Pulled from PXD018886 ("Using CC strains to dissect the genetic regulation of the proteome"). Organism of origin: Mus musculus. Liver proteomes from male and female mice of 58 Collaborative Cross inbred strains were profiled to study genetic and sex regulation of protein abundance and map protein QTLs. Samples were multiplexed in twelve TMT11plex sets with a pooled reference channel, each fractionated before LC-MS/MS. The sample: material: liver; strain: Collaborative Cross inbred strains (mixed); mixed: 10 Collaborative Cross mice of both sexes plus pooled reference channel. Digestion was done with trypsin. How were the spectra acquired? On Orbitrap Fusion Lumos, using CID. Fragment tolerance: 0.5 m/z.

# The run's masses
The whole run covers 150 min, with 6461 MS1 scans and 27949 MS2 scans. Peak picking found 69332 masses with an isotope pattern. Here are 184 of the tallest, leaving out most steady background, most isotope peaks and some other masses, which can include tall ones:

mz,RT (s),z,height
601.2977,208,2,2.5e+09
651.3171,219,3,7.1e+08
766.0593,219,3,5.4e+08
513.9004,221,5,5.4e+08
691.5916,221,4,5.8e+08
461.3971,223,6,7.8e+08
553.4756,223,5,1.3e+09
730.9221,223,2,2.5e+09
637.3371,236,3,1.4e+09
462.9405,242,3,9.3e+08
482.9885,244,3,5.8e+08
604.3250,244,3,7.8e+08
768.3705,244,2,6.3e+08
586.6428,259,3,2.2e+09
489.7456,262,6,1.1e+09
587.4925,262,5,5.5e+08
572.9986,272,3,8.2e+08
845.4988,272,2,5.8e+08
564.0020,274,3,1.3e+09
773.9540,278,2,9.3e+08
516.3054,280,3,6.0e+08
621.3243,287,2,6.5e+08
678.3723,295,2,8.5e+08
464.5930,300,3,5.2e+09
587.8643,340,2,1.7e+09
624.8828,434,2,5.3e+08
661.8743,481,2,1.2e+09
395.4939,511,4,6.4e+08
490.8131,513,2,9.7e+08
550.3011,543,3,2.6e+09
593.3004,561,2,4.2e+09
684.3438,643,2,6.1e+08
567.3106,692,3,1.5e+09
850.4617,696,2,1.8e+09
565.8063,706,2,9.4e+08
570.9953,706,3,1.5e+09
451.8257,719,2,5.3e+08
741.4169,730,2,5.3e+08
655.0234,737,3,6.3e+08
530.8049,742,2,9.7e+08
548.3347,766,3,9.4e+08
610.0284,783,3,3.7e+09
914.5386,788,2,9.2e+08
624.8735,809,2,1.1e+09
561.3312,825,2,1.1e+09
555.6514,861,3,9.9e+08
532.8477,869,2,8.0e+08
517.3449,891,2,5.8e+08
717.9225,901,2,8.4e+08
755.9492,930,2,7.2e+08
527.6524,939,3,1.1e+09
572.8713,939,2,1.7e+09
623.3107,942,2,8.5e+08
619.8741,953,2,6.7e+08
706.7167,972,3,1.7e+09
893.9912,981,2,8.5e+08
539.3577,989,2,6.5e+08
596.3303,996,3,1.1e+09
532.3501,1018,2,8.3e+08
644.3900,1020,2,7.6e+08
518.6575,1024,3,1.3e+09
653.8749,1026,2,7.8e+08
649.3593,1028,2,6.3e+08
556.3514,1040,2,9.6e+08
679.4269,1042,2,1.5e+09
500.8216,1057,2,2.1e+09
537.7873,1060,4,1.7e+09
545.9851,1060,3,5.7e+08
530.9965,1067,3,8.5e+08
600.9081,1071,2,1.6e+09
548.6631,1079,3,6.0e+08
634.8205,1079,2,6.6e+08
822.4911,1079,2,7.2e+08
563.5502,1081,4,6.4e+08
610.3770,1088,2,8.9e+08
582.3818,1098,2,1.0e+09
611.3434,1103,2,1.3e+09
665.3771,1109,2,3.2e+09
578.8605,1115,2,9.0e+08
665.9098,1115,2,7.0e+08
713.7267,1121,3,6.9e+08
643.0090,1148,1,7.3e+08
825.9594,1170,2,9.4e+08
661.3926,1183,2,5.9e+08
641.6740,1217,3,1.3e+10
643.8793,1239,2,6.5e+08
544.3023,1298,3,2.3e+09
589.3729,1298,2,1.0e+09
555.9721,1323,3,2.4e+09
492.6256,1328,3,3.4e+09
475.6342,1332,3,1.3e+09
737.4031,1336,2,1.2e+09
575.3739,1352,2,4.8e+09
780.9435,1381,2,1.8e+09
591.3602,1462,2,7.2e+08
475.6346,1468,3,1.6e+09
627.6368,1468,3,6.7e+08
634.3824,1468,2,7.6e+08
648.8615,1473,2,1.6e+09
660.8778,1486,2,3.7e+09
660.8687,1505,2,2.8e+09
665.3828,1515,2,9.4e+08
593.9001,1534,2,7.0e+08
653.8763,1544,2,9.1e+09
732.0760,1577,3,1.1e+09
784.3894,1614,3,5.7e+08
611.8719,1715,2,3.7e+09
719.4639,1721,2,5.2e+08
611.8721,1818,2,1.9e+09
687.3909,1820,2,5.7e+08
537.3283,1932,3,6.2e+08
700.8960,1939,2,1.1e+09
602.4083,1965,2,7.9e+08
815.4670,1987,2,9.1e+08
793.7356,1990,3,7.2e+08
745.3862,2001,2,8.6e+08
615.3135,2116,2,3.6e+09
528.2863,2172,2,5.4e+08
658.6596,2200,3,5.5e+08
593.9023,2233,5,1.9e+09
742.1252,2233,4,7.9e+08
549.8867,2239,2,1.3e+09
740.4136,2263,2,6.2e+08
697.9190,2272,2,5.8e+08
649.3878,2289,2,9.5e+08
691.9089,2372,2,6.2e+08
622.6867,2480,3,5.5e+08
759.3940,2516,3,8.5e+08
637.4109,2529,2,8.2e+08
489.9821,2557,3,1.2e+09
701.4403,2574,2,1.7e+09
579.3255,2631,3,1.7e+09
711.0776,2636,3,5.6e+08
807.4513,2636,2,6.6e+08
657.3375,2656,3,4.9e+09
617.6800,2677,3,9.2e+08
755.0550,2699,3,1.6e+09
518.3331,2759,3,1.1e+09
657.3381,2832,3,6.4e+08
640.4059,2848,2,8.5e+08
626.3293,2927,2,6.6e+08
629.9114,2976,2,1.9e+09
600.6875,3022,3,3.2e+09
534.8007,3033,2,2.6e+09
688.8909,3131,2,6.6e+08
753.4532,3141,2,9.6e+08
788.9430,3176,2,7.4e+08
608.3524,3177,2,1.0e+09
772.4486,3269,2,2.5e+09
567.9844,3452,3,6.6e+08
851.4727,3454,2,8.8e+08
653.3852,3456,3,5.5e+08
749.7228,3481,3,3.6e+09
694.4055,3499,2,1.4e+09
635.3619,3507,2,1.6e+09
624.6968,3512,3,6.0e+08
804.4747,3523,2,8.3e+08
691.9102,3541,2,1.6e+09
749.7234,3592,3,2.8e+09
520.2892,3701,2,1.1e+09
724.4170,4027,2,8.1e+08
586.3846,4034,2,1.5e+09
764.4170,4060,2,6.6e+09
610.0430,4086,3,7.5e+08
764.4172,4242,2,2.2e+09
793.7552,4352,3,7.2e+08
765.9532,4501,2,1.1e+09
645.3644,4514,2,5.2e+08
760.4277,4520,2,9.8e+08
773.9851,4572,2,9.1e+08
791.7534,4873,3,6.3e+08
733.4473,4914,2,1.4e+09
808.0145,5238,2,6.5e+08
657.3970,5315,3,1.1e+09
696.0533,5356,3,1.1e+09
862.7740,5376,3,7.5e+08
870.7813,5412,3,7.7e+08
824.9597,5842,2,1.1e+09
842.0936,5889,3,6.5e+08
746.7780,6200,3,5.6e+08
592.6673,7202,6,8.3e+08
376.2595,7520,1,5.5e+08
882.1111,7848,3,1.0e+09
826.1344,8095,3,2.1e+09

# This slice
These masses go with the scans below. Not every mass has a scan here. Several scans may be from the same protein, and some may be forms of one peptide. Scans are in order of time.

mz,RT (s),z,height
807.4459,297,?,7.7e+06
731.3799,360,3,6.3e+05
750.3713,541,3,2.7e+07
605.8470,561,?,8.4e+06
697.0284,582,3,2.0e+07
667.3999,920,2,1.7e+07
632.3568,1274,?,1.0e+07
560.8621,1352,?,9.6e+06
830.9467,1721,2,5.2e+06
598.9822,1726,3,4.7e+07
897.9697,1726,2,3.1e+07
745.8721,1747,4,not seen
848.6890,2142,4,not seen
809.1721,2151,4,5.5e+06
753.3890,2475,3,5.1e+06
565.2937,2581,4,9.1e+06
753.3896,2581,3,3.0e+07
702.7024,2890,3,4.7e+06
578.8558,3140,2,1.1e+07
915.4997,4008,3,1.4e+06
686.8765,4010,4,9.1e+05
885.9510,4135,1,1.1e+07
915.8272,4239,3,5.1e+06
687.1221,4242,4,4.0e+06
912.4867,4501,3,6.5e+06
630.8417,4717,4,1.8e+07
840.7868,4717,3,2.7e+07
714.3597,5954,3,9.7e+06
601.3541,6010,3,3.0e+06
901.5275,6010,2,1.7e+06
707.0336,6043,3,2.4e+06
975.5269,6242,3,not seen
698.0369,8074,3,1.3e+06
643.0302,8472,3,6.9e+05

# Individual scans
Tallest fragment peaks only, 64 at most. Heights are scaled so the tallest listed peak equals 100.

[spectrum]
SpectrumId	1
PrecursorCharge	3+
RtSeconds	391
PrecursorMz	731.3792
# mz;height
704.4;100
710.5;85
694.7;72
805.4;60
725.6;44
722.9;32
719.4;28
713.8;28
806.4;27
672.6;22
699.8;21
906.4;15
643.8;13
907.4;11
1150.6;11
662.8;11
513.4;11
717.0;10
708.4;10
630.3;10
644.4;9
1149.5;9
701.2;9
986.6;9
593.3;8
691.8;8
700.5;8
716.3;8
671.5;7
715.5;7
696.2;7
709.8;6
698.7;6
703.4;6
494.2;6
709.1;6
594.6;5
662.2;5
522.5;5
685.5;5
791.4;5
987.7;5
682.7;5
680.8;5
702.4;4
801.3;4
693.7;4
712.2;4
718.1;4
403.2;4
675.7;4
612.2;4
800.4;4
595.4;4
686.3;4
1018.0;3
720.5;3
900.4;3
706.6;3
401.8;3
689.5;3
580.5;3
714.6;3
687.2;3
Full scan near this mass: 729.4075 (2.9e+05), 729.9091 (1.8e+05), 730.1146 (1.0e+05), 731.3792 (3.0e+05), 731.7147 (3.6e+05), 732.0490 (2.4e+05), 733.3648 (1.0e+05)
Call: (+229.16)-LM(+15.99)SQPLAYHTPDC(+57.02)GK(+229.16)
Estimated probability: 90%
Alternative assignments: (+229.16)-LMSQP(+15.99)LAYHTPDC(+57.02)GK(+229.16) 5%
Ions assigned for the leading candidate:
y3: 593.3
y4: 708.4
y5: 805.4
y6: 906.4
b7: 986.6
b8: 1149.5
b9++: 643.8
b10++: 694.7
y7-H2O++: 513.4
y9-H2O++: 630.3
precursor-H2O+++: 725.6
y5 iso1: 806.4
b7 iso1: 987.7

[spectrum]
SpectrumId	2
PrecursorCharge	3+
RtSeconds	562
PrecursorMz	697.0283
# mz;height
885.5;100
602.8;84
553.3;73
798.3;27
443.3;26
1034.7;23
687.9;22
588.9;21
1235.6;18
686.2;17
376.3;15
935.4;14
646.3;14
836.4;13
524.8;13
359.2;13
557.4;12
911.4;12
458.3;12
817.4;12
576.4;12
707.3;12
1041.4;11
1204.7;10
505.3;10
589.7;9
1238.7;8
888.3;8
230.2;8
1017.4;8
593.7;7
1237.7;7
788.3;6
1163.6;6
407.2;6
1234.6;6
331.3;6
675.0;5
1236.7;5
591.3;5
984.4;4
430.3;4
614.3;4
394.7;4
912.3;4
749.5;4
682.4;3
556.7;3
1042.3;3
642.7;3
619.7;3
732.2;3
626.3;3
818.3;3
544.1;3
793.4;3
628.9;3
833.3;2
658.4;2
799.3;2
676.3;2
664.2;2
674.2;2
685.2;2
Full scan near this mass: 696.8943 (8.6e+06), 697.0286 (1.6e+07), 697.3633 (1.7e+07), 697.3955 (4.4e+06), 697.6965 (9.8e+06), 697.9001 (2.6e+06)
Call: (+229.16)-IGPEGDLHGVPPGEC(+57.02)AVR
Estimated probability: 90%
Ions assigned:
y4: 505.3
y7: 788.3
y7++: 394.7
y8: 885.5
y8++: 443.3
y9: 984.4
y10: 1041.4
y12++: 646.3
b4: 626.3
b6: 798.3
b7: 911.4
b8++: 524.8
b9++: 553.3
b10: 1204.7
b10++: 602.8
y6-NH3: 674.2
y16-H2O++: 836.4
b6 iso1: 799.3
b7 iso1: 912.3
y10 iso1: 1042.3

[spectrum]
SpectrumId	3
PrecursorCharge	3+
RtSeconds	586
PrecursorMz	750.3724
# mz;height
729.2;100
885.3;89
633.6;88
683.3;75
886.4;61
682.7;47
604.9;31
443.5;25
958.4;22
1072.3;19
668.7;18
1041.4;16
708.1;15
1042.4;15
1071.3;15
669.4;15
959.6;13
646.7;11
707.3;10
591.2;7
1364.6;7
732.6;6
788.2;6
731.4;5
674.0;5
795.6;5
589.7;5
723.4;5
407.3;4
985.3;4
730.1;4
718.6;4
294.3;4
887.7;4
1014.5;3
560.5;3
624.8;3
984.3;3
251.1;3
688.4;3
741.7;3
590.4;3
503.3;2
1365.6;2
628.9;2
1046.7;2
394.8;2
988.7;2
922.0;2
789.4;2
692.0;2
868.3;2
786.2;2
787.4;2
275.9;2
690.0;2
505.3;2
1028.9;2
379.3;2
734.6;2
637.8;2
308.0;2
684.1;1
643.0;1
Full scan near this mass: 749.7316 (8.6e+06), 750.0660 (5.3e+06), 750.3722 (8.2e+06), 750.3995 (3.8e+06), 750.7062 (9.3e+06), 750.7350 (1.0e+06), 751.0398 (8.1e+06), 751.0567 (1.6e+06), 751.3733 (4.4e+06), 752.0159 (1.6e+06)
Against scan 2, the neutral mass is about 160.03 Da heavier. The peaks in common include scan 2's y4, y7, y7++, y8, y8++, y9, y10 and y12++. Moved by the same mass, divided by the ion's charge: scan 2's b4 to 786.2 (b5 here), b6 to 958.4 (b7 here), b7 to 1071.3 (b8 here), b8++ to 604.9 (b9++ here), b9++ to 633.6 (b10++ here).
Call: (+229.16)-C(+57.02)IGPEGDLHGVPPGEC(+57.02)AVR
Estimated probability: 99%
Ions assigned:
y4: 505.3
y7: 788.2
y7++: 394.8
y8: 885.3
y8++: 443.5
y9: 984.3
y10: 1041.4
y11++: 589.7
y12++: 646.7
y14++: 732.6
b2: 503.3
b5: 786.2
b7: 958.4
b8: 1071.3
b9++: 604.9
b10++: 633.6
b11: 1364.6
b11++: 683.3
b12++: 731.4
y8-NH3: 868.3
y7 iso1: 789.4
y8 iso1: 886.4
b7 iso1: 959.6
b11 iso1: 1365.6

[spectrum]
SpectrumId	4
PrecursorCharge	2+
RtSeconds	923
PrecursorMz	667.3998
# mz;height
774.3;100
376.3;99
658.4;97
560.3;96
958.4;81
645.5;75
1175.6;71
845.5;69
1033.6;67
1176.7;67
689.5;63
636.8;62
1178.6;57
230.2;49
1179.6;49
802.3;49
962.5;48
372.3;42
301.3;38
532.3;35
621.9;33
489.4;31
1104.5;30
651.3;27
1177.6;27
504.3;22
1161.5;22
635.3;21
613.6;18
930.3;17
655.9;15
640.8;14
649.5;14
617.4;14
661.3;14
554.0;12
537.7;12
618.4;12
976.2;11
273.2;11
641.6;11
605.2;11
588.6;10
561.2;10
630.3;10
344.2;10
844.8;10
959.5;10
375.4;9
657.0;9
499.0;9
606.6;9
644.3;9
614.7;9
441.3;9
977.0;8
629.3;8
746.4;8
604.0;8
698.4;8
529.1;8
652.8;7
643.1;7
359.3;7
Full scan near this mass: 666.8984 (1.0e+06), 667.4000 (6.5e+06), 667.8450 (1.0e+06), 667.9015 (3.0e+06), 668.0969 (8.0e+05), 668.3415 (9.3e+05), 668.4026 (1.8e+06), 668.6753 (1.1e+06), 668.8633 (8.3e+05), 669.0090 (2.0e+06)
Call: (+229.16)-AAC(+57.02)LEAIK(+229.16)
Estimated probability: 99%
Ions assigned:
y1: 376.3
y2: 489.4
y3: 560.3
y4: 689.5
y5: 802.3
y6: 962.5
y7: 1033.6
b1: 301.3
b2: 372.3
b3: 532.3
b4: 645.5
b5: 774.3
b6: 845.5
b7: 958.4
y1-NH3: 359.3
a1: 273.2
a2: 344.2
a3: 504.3
precursor-H2O++: 658.4
y3 iso1: 561.2
b7 iso1: 959.5

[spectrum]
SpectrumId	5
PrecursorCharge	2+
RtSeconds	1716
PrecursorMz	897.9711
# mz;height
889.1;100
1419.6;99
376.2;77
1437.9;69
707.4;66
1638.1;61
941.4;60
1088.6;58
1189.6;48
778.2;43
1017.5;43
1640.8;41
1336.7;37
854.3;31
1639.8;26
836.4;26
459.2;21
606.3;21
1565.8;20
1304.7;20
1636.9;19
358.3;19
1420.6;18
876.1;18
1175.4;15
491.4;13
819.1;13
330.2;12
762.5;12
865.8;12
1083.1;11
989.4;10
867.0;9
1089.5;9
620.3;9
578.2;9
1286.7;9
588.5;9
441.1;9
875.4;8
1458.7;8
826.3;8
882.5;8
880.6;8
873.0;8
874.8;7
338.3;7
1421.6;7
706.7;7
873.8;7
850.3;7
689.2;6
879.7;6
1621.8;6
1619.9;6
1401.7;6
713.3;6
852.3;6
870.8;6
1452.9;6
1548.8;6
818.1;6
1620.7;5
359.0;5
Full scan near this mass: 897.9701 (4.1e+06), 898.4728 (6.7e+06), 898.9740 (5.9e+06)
Call: (+229.16)-QTFTFYASEDK(+229.16)
Estimated probability: 99%
Ions assigned:
y1: 376.2
y2: 491.4
y3: 620.3
y5: 778.2
y6: 941.4
y8: 1189.6
y9: 1336.7
y10: 1437.9
b2: 459.2
b3: 606.3
b5: 854.3
b6: 1017.5
b9: 1304.7
b10: 1419.6
b2-H2O: 441.1
b5-H2O: 836.4
b9-H2O: 1286.7
b10-H2O: 1401.7
a1: 330.2
b1 or y1-H2O: 358.3
y4 or b4: 707.4
y7 or b7: 1088.6
precursor-H2O++: 889.1

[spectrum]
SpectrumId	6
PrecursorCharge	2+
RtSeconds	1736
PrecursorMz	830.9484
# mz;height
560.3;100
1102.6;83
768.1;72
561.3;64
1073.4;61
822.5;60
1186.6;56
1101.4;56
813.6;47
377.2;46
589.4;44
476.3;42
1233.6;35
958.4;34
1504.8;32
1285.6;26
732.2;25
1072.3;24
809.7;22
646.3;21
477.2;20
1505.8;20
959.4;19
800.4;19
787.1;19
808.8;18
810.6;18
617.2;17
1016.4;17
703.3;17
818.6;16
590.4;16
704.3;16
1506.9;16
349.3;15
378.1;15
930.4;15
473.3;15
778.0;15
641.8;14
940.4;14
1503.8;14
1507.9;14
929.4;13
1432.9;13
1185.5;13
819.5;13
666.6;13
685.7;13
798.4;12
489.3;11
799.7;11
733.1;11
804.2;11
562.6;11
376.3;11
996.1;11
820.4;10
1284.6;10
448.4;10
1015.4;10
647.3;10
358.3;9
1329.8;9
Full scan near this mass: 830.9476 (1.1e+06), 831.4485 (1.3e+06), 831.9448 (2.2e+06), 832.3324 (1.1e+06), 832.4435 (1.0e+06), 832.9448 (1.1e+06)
Call: (+229.16)-FVIGGPQ(+0.98)GDAGVTGR
Estimated probability: 98%
Ions assigned:
y5: 489.3
y6: 560.3
y8: 732.2
y10: 958.4
y11: 1015.4
y12: 1072.3
y13: 1185.5
y14: 1284.6
b1: 377.2
b2: 476.3
b3: 589.4
b4: 646.3
b5: 703.3
b6: 800.4
b7: 929.4
b9: 1101.4
a1: 349.3
b1 iso1: 378.1
b3 iso1: 590.4
b4 iso1: 647.3
y8 iso1: 733.1
y10 iso1: 959.4

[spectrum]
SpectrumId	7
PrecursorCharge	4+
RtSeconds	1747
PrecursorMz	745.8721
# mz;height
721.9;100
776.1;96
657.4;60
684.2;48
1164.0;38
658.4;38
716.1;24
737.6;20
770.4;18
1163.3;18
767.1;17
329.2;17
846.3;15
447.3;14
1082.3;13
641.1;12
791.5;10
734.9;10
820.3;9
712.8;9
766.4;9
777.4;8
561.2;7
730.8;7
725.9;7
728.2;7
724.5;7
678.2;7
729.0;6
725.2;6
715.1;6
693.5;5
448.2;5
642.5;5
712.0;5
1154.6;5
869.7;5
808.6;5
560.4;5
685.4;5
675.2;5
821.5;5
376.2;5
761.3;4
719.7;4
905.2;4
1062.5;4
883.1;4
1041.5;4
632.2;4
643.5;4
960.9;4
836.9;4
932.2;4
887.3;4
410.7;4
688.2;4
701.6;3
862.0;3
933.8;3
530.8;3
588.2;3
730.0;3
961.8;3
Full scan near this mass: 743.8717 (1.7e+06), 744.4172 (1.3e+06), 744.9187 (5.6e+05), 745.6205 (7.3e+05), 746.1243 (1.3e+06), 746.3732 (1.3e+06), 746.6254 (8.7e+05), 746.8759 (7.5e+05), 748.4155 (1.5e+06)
Call: none found

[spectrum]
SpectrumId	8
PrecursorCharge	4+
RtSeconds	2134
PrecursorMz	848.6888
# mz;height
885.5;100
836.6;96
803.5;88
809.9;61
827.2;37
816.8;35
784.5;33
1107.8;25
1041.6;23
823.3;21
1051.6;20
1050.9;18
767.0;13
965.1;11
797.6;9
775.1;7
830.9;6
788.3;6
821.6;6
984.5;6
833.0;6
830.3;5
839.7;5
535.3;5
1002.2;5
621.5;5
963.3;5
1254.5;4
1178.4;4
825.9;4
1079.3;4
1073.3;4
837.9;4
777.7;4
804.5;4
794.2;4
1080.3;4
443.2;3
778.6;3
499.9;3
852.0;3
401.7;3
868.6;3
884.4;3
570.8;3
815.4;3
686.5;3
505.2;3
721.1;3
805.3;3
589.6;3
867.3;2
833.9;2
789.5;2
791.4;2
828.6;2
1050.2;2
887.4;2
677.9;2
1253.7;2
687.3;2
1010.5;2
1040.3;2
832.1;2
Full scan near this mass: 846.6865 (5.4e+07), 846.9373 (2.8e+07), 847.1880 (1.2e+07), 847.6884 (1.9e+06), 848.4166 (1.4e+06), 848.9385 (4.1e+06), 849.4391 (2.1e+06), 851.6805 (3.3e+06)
Against scan 3, the neutral mass is about 1142.63 Da heavier. Shared peaks include scan 3's y4, y8, y9 and y10.
Call: (+229.16)-ASGK(+229.16)PVAATMC(+57.02)IGPEGDLHGVPPGEC(+57.02)AVR
Estimated probability: 99%
Ions assigned:
y4: 505.2
y8: 885.5
y9: 984.5
y10: 1041.6
y19++: 1010.5
b11++: 767.0
b12++: 823.3
b15++: 965.1
b17++: 1050.9
b18++: 1107.8
b20+++: 803.5
b19+++ or b4-H2O: 784.5
b21+++ or y16-H2O++: 836.6

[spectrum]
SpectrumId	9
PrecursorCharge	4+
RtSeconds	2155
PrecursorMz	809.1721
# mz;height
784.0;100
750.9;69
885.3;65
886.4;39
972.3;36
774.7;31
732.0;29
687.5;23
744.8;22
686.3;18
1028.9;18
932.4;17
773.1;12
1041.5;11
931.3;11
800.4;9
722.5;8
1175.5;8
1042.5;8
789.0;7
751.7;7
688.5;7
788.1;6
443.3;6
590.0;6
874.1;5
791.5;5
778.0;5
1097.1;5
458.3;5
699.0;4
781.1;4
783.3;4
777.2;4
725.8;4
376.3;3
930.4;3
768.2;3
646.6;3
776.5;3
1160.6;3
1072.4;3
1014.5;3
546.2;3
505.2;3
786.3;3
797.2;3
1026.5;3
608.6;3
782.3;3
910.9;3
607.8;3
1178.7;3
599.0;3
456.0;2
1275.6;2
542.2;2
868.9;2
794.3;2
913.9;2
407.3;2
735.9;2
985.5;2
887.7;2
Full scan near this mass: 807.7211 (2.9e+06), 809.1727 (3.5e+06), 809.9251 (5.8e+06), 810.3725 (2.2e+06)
Relative to scan 8, the neutral mass is about 158.07 Da lighter. Shared peaks include scan 8's y4, y8 and y10. Shifted by that mass, divided by the ion's charge: that scan's b17++ to 972.3 (b15++ here), b18++ to 1028.9 (b16++ here), b20+++ to 750.9 (b18+++ here).
Call: (+229.16)-GK(+229.16)PVAATMC(+57.02)IGPEGDLHGVPPGEC(+57.02)AVR
Estimated probability: 99%
Ions assigned:
y4: 505.2
y8: 885.3
y10: 1041.5
y11: 1178.7
y17++: 874.1
y18++: 930.4
b11++: 773.1
b15++: 972.3
b16++: 1028.9
b17++: 1097.1
b18+++: 750.9
b19++: 1175.5
b19+++: 784.0
y11-H2O: 1160.6
b17+++ or y14++: 732.0
b10++ or b18-H2O+++: 744.8
y8 iso1: 886.4
y10 iso1: 1042.5

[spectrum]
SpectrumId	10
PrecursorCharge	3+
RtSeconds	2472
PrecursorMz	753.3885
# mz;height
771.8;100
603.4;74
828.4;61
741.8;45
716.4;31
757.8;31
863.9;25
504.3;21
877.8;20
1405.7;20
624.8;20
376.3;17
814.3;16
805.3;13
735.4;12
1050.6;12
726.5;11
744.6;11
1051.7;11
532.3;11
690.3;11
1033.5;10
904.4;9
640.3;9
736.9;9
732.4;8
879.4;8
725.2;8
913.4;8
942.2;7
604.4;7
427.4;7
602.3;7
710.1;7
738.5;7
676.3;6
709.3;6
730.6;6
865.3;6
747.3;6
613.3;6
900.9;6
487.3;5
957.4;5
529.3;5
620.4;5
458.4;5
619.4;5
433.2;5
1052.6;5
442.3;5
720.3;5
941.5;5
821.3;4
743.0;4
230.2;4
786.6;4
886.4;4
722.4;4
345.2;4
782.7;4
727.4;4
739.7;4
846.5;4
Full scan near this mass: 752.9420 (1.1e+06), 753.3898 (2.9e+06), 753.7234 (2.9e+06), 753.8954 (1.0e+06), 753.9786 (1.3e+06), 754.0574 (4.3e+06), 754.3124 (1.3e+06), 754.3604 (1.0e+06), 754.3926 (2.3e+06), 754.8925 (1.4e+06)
Call: (+229.16)-QGQTYGETTAIYIAVEER
Estimated probability: 90%
Ions assigned:
y3: 433.2
y4: 532.3
y5: 603.4
y6: 716.4
y7: 879.4
y13++: 726.5
b11++: 690.3
b12++: 771.8
b13++: 828.4
b14++: 863.9
b6-H2O: 846.5
b15-H2O++: 904.4
b17-H2O++: 1033.5
y5 iso1: 604.4

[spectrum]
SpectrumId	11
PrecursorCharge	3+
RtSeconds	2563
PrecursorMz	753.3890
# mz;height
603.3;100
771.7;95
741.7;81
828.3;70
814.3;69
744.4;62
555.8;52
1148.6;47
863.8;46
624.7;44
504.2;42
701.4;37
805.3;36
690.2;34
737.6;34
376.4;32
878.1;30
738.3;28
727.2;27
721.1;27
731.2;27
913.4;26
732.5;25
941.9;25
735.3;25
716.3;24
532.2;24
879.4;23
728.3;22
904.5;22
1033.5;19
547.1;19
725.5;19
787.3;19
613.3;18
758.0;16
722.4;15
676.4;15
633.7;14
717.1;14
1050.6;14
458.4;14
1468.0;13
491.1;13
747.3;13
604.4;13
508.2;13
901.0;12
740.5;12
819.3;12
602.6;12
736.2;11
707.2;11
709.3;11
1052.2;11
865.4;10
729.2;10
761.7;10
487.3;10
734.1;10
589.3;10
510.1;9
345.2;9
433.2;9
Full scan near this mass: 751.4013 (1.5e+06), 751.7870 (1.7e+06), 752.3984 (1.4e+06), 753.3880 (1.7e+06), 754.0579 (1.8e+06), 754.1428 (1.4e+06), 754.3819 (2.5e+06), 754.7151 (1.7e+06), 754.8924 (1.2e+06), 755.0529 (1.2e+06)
The same precursor as scan 10, but 2 min later. Recurring here: that scan's b12++, b13++, b14++, y3, y4, y5, y6 and y7.
Call: (+229.16)-QGQTYGETTAIYIAVEER
Estimated probability: 90%
Ions assigned:
y3: 433.2
y4: 532.2
y5: 603.3
y6: 716.3
y7: 879.4
b11++: 690.2
b12++: 771.7
b13++: 828.3
b14++: 863.8
b9-H2O++: 589.3
b15-H2O++: 904.5
b17-H2O++: 1033.5
y11++ or b10++: 633.7
b15++ or y16-H2O++: 913.4
y5 iso1: 604.4
y6 iso1: 717.1

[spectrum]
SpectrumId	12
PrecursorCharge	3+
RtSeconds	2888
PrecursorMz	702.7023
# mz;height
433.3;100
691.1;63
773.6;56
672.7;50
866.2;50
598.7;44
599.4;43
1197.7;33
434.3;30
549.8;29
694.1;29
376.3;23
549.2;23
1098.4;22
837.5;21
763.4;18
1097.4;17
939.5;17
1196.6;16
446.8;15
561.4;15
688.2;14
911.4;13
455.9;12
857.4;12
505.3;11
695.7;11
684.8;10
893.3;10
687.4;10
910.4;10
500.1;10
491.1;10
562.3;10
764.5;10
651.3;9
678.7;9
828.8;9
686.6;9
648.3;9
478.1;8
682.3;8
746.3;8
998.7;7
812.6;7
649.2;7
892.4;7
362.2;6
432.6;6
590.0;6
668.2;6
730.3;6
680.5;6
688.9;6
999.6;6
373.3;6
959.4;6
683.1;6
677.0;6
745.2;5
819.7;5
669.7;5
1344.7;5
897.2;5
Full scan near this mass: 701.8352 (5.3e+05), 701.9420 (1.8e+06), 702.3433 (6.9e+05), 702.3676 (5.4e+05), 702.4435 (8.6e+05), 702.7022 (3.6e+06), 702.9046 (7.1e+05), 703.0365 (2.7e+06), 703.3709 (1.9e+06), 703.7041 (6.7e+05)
Call: (+229.16)-FQYNTDVVFDSQGK(+229.16)
Estimated probability: 99%
Ions assigned:
y1: 376.3
y2: 433.3
y3: 561.4
y4: 648.3
y5: 763.4
y6: 910.4
y6++: 455.9
b7: 1097.4
b7++: 549.2
b8: 1196.6
b8++: 598.7
b9++: 672.7
b10++: 730.3
b11++: 773.6
b12++: 837.5
b13++: 866.2
y5-NH3: 746.3
y6-H2O: 892.4
b3-NH3: 651.3
b8-H2O++: 590.0
b2 or y7++: 505.3
y2 iso1: 434.3
y5 iso1: 764.5

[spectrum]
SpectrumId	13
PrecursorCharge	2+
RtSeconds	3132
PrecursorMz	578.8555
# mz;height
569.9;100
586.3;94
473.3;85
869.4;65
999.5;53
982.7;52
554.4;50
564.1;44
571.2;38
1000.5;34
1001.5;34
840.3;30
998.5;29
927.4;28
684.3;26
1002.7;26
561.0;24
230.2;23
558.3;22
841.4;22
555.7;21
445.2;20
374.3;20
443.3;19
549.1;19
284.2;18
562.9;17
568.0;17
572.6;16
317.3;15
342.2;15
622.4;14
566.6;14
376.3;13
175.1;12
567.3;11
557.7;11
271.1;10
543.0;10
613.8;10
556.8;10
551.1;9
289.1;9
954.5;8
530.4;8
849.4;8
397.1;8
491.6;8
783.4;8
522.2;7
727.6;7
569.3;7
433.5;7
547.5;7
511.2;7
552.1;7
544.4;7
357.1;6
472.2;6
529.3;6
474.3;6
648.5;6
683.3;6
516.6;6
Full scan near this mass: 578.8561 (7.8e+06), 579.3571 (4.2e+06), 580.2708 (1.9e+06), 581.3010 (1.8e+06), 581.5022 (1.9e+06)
Call: (+229.16)-SGVLPWLR
Estimated probability: 99%
Ions assigned:
y1: 175.1
y4: 571.2
y5: 684.3
y6: 783.4
y7: 840.3
b1: 317.3
b2: 374.3
b3: 473.3
b4: 586.3
b5: 683.3
b6: 869.4
b7: 982.7
y2-NH3: 271.1
b2-NH3: 357.1
a1: 289.1
a3: 445.2
precursor-H2O++: 569.9

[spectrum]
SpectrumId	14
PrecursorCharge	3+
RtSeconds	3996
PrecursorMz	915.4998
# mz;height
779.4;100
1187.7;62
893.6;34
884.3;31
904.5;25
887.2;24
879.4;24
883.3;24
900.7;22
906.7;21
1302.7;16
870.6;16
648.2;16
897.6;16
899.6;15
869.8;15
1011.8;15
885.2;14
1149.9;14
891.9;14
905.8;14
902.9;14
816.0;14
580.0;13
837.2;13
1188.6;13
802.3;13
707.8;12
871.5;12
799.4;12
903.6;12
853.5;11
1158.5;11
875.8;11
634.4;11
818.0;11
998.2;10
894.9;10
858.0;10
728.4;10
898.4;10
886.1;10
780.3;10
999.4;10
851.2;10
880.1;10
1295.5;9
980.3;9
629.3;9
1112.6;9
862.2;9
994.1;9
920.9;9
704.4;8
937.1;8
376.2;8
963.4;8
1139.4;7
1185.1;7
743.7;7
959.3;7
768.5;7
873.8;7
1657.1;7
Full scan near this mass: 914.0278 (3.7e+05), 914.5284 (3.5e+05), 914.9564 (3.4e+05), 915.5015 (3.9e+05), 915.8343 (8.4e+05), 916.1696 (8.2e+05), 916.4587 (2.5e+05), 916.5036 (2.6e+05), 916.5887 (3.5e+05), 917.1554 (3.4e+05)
Call: (+229.16)-AGASIVGVNC(+57.02)HFDPSVSLQTVK(+229.16)
Estimated probability: 99%
Ions assigned:
y1: 376.2
y4: 704.4
y6: 904.5
y9: 1187.7
y10: 1302.7
y13++: 873.8
y18+++: 743.7
b5: 629.3
b6: 728.4
b8: 884.3
b11: 1295.5
b13++: 779.4
b16++: 920.9
y5-H2O: 799.4
b7-NH3: 768.5
b11++ or y15-H2O+++: 648.2
b10 or y19++: 1158.5
b8 iso1: 885.2
y9 iso1: 1188.6

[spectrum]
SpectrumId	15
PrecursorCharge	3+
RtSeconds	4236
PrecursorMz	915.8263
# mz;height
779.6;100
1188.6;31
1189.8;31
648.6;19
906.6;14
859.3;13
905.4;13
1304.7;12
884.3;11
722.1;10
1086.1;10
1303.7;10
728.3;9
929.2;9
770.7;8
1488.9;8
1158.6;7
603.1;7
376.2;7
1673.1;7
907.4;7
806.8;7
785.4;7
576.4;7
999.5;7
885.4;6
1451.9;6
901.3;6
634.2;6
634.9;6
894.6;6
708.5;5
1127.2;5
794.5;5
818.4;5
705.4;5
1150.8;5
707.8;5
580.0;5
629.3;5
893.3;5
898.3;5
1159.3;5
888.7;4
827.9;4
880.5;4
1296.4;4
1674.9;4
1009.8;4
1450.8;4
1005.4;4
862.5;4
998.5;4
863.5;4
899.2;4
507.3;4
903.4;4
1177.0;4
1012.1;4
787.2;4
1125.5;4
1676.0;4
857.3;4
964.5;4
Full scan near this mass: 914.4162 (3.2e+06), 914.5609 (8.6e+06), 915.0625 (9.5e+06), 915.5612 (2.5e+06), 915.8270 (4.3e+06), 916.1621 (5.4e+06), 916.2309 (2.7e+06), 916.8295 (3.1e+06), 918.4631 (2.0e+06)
Against scan 14, the neutral mass is about 0.98 Da heavier. Recurring here: scan 14's b5, b6, b8, b13++ and y1.
Call: (+229.16)-AGASIVGVNC(+57.02)HFDPSVSLQ(+0.98)TVK(+229.16)
Estimated probability: 98%
Ions assigned:
y1: 376.2
y3: 576.4
y4: 705.4
y6: 905.4
y9: 1188.6
y10: 1303.7
y11: 1450.8
y12++: 794.5
b5: 629.3
b6: 728.3
b7: 785.4
b8: 884.3
b9: 998.5
b10: 1158.6
b12++: 722.1
b13++: 779.6
b14++: 827.9
b17++: 964.5
b18-H2O++: 1012.1
b11++ or y15-H2O+++: 648.6
b13-H2O++ or b13-NH3++: 770.7
b8 iso1: 885.4

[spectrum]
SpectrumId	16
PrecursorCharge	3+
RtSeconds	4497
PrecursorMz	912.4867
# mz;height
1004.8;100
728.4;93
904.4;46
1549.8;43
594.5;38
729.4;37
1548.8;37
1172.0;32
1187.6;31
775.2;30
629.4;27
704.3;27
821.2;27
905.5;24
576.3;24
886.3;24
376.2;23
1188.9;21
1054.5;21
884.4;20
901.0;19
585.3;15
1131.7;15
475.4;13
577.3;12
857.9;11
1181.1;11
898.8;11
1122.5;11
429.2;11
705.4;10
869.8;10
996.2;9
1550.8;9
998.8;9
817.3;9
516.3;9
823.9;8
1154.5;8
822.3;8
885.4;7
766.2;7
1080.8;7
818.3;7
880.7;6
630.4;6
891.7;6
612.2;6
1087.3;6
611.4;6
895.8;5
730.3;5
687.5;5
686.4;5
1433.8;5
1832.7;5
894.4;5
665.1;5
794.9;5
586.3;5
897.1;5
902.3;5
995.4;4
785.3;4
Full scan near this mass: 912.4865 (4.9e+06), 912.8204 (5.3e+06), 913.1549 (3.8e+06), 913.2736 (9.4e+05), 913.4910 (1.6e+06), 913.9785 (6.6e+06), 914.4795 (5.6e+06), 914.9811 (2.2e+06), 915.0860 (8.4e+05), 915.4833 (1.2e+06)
Compared with scan 14, this peptide measures about 9.04 Da lighter. The peaks in common include scan 14's b5, b6, b8, y1, y4, y6 and y9. Moved by the same mass, divided by the ion's charge: scan 14's b13++ to 775.2, y13++ to 869.8.
Call: (+229.16)-AGASIVGVNC(+47.98)HFDPSVSLQTVK(+229.16)
Estimated probability: 80%
Alternative assignments: none of these 20%
Ions assigned:
y1: 376.2
y2: 475.4
y3: 576.3
y4: 704.3
y6: 904.4
y9: 1187.6
y9++: 594.5
y13++: 869.8
y16++: 1004.8
y17++: 1054.5
y19++: 1154.5
b3: 429.2
b4: 516.3
b5: 629.4
b6: 728.4
b8: 884.4
b12: 1433.8
b13: 1548.8
b13++: 775.2
b14++: 823.9
b19++: 1080.8
y4-H2O: 686.4
y4-NH3: 687.5
y16-H2O++: 995.4
b5-H2O: 611.4
b15-H2O++: 857.9
b20-NH3++ or b20-H2O++: 1122.5
b21-H2O++ or b21-NH3++: 1172.0
y3 iso1: 577.3
b5 iso1: 630.4
y4 iso1: 705.4
b6 iso1: 729.4
b8 iso1: 885.4
y6 iso1: 905.5
b13 iso1: 1549.8

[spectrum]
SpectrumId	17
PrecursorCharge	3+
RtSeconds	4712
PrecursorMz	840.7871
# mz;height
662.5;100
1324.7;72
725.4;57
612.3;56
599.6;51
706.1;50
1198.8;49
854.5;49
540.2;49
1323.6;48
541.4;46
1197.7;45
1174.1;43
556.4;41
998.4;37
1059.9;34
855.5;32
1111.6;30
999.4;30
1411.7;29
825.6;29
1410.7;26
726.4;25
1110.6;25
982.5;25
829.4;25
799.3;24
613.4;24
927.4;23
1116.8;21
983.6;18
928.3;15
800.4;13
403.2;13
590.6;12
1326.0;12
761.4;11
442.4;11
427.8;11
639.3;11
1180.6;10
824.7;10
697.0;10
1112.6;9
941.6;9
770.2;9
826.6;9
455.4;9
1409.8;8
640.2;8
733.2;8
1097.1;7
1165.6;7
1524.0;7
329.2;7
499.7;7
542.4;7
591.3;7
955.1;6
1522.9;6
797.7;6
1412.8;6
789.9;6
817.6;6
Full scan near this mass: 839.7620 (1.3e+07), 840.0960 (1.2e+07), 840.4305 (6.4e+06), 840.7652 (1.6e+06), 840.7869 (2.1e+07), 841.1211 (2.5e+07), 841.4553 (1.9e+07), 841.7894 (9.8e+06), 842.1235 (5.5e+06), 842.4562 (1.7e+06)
Call: (+229.16)-VLVALEQQSPDIAQC(+57.02)VHLDR
Estimated probability: 99%
Ions assigned:
y3: 403.2
y4: 540.2
y5: 639.3
y6: 799.3
y7: 927.4
y8: 998.4
y8++: 499.7
y9: 1111.6
y11: 1323.6
y11++: 662.5
y12: 1410.7
y12++: 706.1
y13++: 770.2
y15+++: 599.6
y16++: 955.1
b1: 329.2
b4: 612.3
b5: 725.4
b6: 854.5
b6++: 427.8
b7: 982.5
b8: 1110.6
b9: 1197.7
b11: 1409.8
b12: 1522.9
b13++: 797.7
b15++: 941.6
b17++: 1059.9
b9-NH3: 1180.6
y14+++ or y9++: 556.4
b4 iso1: 613.4
b5 iso1: 726.4
y6 iso1: 800.4
b6 iso1: 855.5
y7 iso1: 928.3
b7 iso1: 983.6
y8 iso1: 999.4
y9 iso1: 1112.6
b12 iso1: 1524.0

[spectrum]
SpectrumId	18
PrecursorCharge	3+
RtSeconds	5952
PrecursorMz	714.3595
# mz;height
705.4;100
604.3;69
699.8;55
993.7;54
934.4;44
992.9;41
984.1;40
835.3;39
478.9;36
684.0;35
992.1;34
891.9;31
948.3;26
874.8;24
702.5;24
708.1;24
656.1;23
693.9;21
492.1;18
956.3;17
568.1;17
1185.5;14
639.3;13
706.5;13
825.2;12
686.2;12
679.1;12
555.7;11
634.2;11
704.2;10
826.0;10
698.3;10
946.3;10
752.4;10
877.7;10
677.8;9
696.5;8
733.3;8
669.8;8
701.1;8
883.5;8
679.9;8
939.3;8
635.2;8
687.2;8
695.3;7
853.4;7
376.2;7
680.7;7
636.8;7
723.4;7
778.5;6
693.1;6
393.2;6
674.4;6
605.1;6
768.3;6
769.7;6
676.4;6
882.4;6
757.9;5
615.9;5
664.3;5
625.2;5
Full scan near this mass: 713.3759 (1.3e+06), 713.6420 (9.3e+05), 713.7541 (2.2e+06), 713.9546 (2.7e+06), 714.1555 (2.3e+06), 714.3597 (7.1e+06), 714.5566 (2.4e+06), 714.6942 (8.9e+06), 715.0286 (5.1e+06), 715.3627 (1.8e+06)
Call: unknown

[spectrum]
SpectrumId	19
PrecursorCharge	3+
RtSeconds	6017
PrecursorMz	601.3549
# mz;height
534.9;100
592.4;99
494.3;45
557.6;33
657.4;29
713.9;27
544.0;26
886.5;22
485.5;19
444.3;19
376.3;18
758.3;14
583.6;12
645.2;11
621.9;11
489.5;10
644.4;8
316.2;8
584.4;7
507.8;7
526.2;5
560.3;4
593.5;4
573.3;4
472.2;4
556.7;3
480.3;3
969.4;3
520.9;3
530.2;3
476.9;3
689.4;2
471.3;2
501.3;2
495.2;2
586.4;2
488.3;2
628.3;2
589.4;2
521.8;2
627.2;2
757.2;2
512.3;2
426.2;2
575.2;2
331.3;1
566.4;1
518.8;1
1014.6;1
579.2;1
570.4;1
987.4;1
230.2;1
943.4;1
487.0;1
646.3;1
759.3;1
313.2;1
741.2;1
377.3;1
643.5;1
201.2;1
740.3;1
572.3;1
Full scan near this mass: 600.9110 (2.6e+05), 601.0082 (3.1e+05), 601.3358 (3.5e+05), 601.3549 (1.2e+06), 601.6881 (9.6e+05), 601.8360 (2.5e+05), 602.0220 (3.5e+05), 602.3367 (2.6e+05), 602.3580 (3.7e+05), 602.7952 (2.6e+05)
Call: (+229.16)-VEEAVWAVEALK(+229.16)
Estimated probability: 90%
Ions assigned:
y1: 376.3
y2: 489.5
y3: 560.3
y4: 689.4
b7++: 507.8
b8++: 557.6
b9++: 621.9
b10++: 657.4
b11++: 713.9
y2-H2O: 471.3
y1 iso1: 377.3

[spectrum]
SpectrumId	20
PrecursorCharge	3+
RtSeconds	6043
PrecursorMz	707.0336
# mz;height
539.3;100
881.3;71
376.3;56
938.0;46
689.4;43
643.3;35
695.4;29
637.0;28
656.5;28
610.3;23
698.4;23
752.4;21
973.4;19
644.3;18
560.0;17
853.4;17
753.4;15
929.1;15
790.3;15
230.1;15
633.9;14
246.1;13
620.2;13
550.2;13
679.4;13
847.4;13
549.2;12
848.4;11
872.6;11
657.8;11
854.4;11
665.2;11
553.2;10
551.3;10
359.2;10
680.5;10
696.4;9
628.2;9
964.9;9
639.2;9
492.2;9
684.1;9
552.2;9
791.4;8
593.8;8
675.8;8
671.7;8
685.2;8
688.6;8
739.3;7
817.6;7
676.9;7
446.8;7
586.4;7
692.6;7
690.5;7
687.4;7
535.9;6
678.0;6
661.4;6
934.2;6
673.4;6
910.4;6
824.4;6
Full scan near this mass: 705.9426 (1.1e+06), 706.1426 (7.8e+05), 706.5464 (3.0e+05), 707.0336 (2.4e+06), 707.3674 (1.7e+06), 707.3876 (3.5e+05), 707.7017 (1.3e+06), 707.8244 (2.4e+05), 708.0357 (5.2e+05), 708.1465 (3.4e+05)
Call: (+229.16)-YVFITGC(+57.02)DSGFGNLLAR
Estimated probability: 90%
Ions assigned:
y2: 246.1
y3: 359.2
y5: 586.4
y6: 643.3
y7: 790.3
y8: 847.4
y12++: 633.9
y13++: 684.1
b2: 492.2
b3: 639.2
b4: 752.4
b5: 853.4
b6: 910.4
b9++: 637.0
b10++: 665.2
b11++: 739.3
b13++: 824.4
b14++: 881.3
b16++: 973.4
y6 iso1: 644.3
y7 iso1: 791.4
b5 iso1: 854.4

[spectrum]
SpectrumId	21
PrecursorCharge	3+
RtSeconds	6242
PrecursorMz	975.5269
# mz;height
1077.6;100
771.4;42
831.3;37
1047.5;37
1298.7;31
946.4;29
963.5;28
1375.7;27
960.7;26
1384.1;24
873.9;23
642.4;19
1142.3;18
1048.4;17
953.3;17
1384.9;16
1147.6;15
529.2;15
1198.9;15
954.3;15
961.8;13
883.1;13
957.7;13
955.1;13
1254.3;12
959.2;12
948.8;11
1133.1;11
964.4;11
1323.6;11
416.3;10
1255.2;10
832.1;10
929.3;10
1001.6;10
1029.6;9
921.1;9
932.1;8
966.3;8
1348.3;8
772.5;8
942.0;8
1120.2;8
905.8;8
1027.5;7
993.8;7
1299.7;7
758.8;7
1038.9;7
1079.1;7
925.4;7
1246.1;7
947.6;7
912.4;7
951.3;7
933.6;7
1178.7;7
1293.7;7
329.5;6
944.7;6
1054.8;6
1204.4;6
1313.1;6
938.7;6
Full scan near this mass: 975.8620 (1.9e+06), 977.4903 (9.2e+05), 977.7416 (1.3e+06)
Call: (+229.16)-VSIIEPGSFK(+229.16)TEMTDAELTIER
Estimated probability: 99%
Ions assigned:
y7: 831.3
y8: 946.4
y17++: 1077.6
y18++: 1142.3
y19++: 1198.9
y21++: 1298.7
b3: 529.2
b4: 642.4
b5: 771.4
b7: 925.4
b10++: 758.8
b12++: 873.9
b17++: 1147.6
b21++: 1375.7
y8-NH3: 929.3
y18-H2O++: 1133.1
b2 or y7++: 416.3
y9 or b15++: 1047.5
b5 iso1: 772.5
y7 iso1: 832.1

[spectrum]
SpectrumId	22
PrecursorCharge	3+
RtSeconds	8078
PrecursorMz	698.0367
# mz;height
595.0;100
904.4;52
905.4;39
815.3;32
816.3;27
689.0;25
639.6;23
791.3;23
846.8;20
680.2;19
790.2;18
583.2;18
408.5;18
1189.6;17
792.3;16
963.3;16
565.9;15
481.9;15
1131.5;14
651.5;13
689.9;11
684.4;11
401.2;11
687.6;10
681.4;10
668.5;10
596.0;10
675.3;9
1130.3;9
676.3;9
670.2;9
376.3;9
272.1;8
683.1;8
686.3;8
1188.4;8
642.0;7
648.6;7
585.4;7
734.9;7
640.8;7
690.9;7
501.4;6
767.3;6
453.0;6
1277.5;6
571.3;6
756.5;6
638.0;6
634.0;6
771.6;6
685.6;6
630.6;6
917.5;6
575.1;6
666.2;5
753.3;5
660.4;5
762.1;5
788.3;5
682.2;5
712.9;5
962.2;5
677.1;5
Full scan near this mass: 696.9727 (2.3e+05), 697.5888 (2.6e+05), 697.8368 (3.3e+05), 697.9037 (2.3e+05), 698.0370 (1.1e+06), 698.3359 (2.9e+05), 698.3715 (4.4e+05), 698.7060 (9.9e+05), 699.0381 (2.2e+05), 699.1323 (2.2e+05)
Call: (+229.16)-Q(+0.98)GFIDLPEFPFGLEPR
Estimated probability: 98%
Ions assigned:
y2: 272.1
y3: 401.2
y5: 571.3
y7: 815.3
y8: 962.2
y8++: 481.9
y10: 1188.4
y10++: 595.0
y11++: 651.5
b5: 791.3
b6: 904.4
b8: 1130.3
b8++: 565.9
b9: 1277.5
b9++: 639.6
b10++: 687.6
b12++: 790.2
b13++: 846.8

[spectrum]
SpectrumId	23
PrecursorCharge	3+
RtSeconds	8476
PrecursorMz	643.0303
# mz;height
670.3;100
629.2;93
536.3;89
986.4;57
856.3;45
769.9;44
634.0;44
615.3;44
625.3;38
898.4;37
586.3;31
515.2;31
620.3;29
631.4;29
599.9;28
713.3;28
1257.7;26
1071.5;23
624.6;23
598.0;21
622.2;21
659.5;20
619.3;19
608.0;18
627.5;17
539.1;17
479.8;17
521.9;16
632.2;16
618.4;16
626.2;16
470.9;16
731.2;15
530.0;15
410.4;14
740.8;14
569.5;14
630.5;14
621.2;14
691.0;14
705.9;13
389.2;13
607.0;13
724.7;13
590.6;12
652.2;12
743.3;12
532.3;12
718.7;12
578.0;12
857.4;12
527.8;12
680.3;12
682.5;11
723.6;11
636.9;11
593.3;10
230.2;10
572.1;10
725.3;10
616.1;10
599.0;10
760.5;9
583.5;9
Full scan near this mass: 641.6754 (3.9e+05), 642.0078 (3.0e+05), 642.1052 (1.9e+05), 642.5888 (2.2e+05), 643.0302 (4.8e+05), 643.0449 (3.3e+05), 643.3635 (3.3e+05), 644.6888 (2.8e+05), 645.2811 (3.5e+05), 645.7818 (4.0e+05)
Call: (+229.16)-LAETVSQLWPALQEL
Estimated probability: 90%
Ions assigned:
y3: 389.2
y6: 670.3
y7: 856.3
b5: 743.3
b7++: 479.8
b8: 1071.5
b8++: 536.3
b9: 1257.7
b9++: 629.2
b11++: 713.3
b12++: 769.9
b14++: 898.4
b5-H2O: 725.3
b7-H2O++: 470.9
b9-H2O++: 620.3
a3: 515.2
y7 iso1: 857.4

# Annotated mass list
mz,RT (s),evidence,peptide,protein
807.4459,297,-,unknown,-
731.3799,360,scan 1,(+229.16)-LM(+15.99)SQPLAYHTPDC(+57.02)GK(+229.16) (site uncertain),Bhmt
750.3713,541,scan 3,(+229.16)-C(+57.02)IGPEGDLHGVPPGEC(+57.02)AVR,Bhmt
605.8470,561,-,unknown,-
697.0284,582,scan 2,(+229.16)-IGPEGDLHGVPPGEC(+57.02)AVR,Bhmt
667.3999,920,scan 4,(+229.16)-AAC(+57.02)LEAIK(+229.16),Ftcd
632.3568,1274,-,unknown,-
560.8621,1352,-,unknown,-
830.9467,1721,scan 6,(+229.16)-FVIGGPQ(+0.98)GDAGVTGR,Mat1a
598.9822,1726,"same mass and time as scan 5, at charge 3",(+229.16)-QTFTFYASEDK(+229.16),Bhmt
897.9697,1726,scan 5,(+229.16)-QTFTFYASEDK(+229.16),Bhmt
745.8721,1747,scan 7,unknown,-
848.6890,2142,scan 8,(+229.16)-ASGK(+229.16)PVAATMC(+57.02)IGPEGDLHGVPPGEC(+57.02)AVR,Bhmt
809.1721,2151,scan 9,(+229.16)-GK(+229.16)PVAATMC(+57.02)IGPEGDLHGVPPGEC(+57.02)AVR,Bhmt
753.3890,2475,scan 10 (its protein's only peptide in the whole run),(+229.16)-QGQTYGETTAIYIAVEER,Pigr (rests on one peptide)
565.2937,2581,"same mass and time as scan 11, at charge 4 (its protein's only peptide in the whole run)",(+229.16)-QGQTYGETTAIYIAVEER,Pigr (rests on one peptide)
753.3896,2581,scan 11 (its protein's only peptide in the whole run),(+229.16)-QGQTYGETTAIYIAVEER,Pigr (rests on one peptide)
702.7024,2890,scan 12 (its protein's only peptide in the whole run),(+229.16)-FQYNTDVVFDSQGK(+229.16),Vnn1 (rests on one peptide)
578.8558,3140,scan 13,(+229.16)-SGVLPWLR,Mat1a
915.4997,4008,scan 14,(+229.16)-AGASIVGVNC(+57.02)HFDPSVSLQTVK(+229.16),Bhmt
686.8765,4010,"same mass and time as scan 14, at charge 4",(+229.16)-AGASIVGVNC(+57.02)HFDPSVSLQTVK(+229.16),Bhmt
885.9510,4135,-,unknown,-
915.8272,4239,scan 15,(+229.16)-AGASIVGVNC(+57.02)HFDPSVSLQ(+0.98)TVK(+229.16),Bhmt
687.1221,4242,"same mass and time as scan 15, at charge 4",(+229.16)-AGASIVGVNC(+57.02)HFDPSVSLQ(+0.98)TVK(+229.16),Bhmt
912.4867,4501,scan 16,(+229.16)-AGASIVGVNC(+47.98)HFDPSVSLQTVK(+229.16) (uncertain),"Bhmt, if the peptide is right"
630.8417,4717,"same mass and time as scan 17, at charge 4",(+229.16)-VLVALEQQSPDIAQC(+57.02)VHLDR,Mat1a
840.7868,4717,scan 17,(+229.16)-VLVALEQQSPDIAQC(+57.02)VHLDR,Mat1a
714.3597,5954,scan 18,unknown,-
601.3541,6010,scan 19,(+229.16)-VEEAVWAVEALK(+229.16),Bhmt
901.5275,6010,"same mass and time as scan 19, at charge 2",(+229.16)-VEEAVWAVEALK(+229.16),Bhmt
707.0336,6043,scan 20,(+229.16)-YVFITGC(+57.02)DSGFGNLLAR,Hsd17b6 (or a close relative)
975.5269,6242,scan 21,(+229.16)-VSIIEPGSFK(+229.16)TEMTDAELTIER,Hsd17b6
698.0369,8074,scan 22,(+229.16)-Q(+0.98)GFIDLPEFPFGLEPR,Bhmt
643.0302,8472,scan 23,(+229.16)-LAETVSQLWPALQEL,Ftcd

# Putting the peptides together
- Scans 1, 2, 3, 5, 8, 9, 14, 15, 19 and 22: 9 peptides of Betaine--homocysteine S-methyltransferase 1 (Bhmt, O35490). These scans cover residues 72-82, 164-204, 208-229 and 244-274 of its 407 residues. Scan 16 may belong here too.
- Scans 4 and 23: 2 peptides of Formimidoyltransferase-cyclodeaminase (Ftcd, Q91XD4). These scans cover residues 417-424 and 454-468 of its 541 residues.
- Scans 6, 13 and 17: 3 peptides of S-adenosylmethionine synthase isoform type-1 (Mat1a, Q91X83). These scans cover residues 107-126, 171-178 and 251-265 of its 396 residues.
- Scans 20 and 21: 2 peptides of 17-beta-hydroxysteroid dehydrogenase type 6 (Hsd17b6, Q9R092). These scans cover residues 31-47 and 201-222 of its 317 residues. 1 of the peptides could also come from a close relative.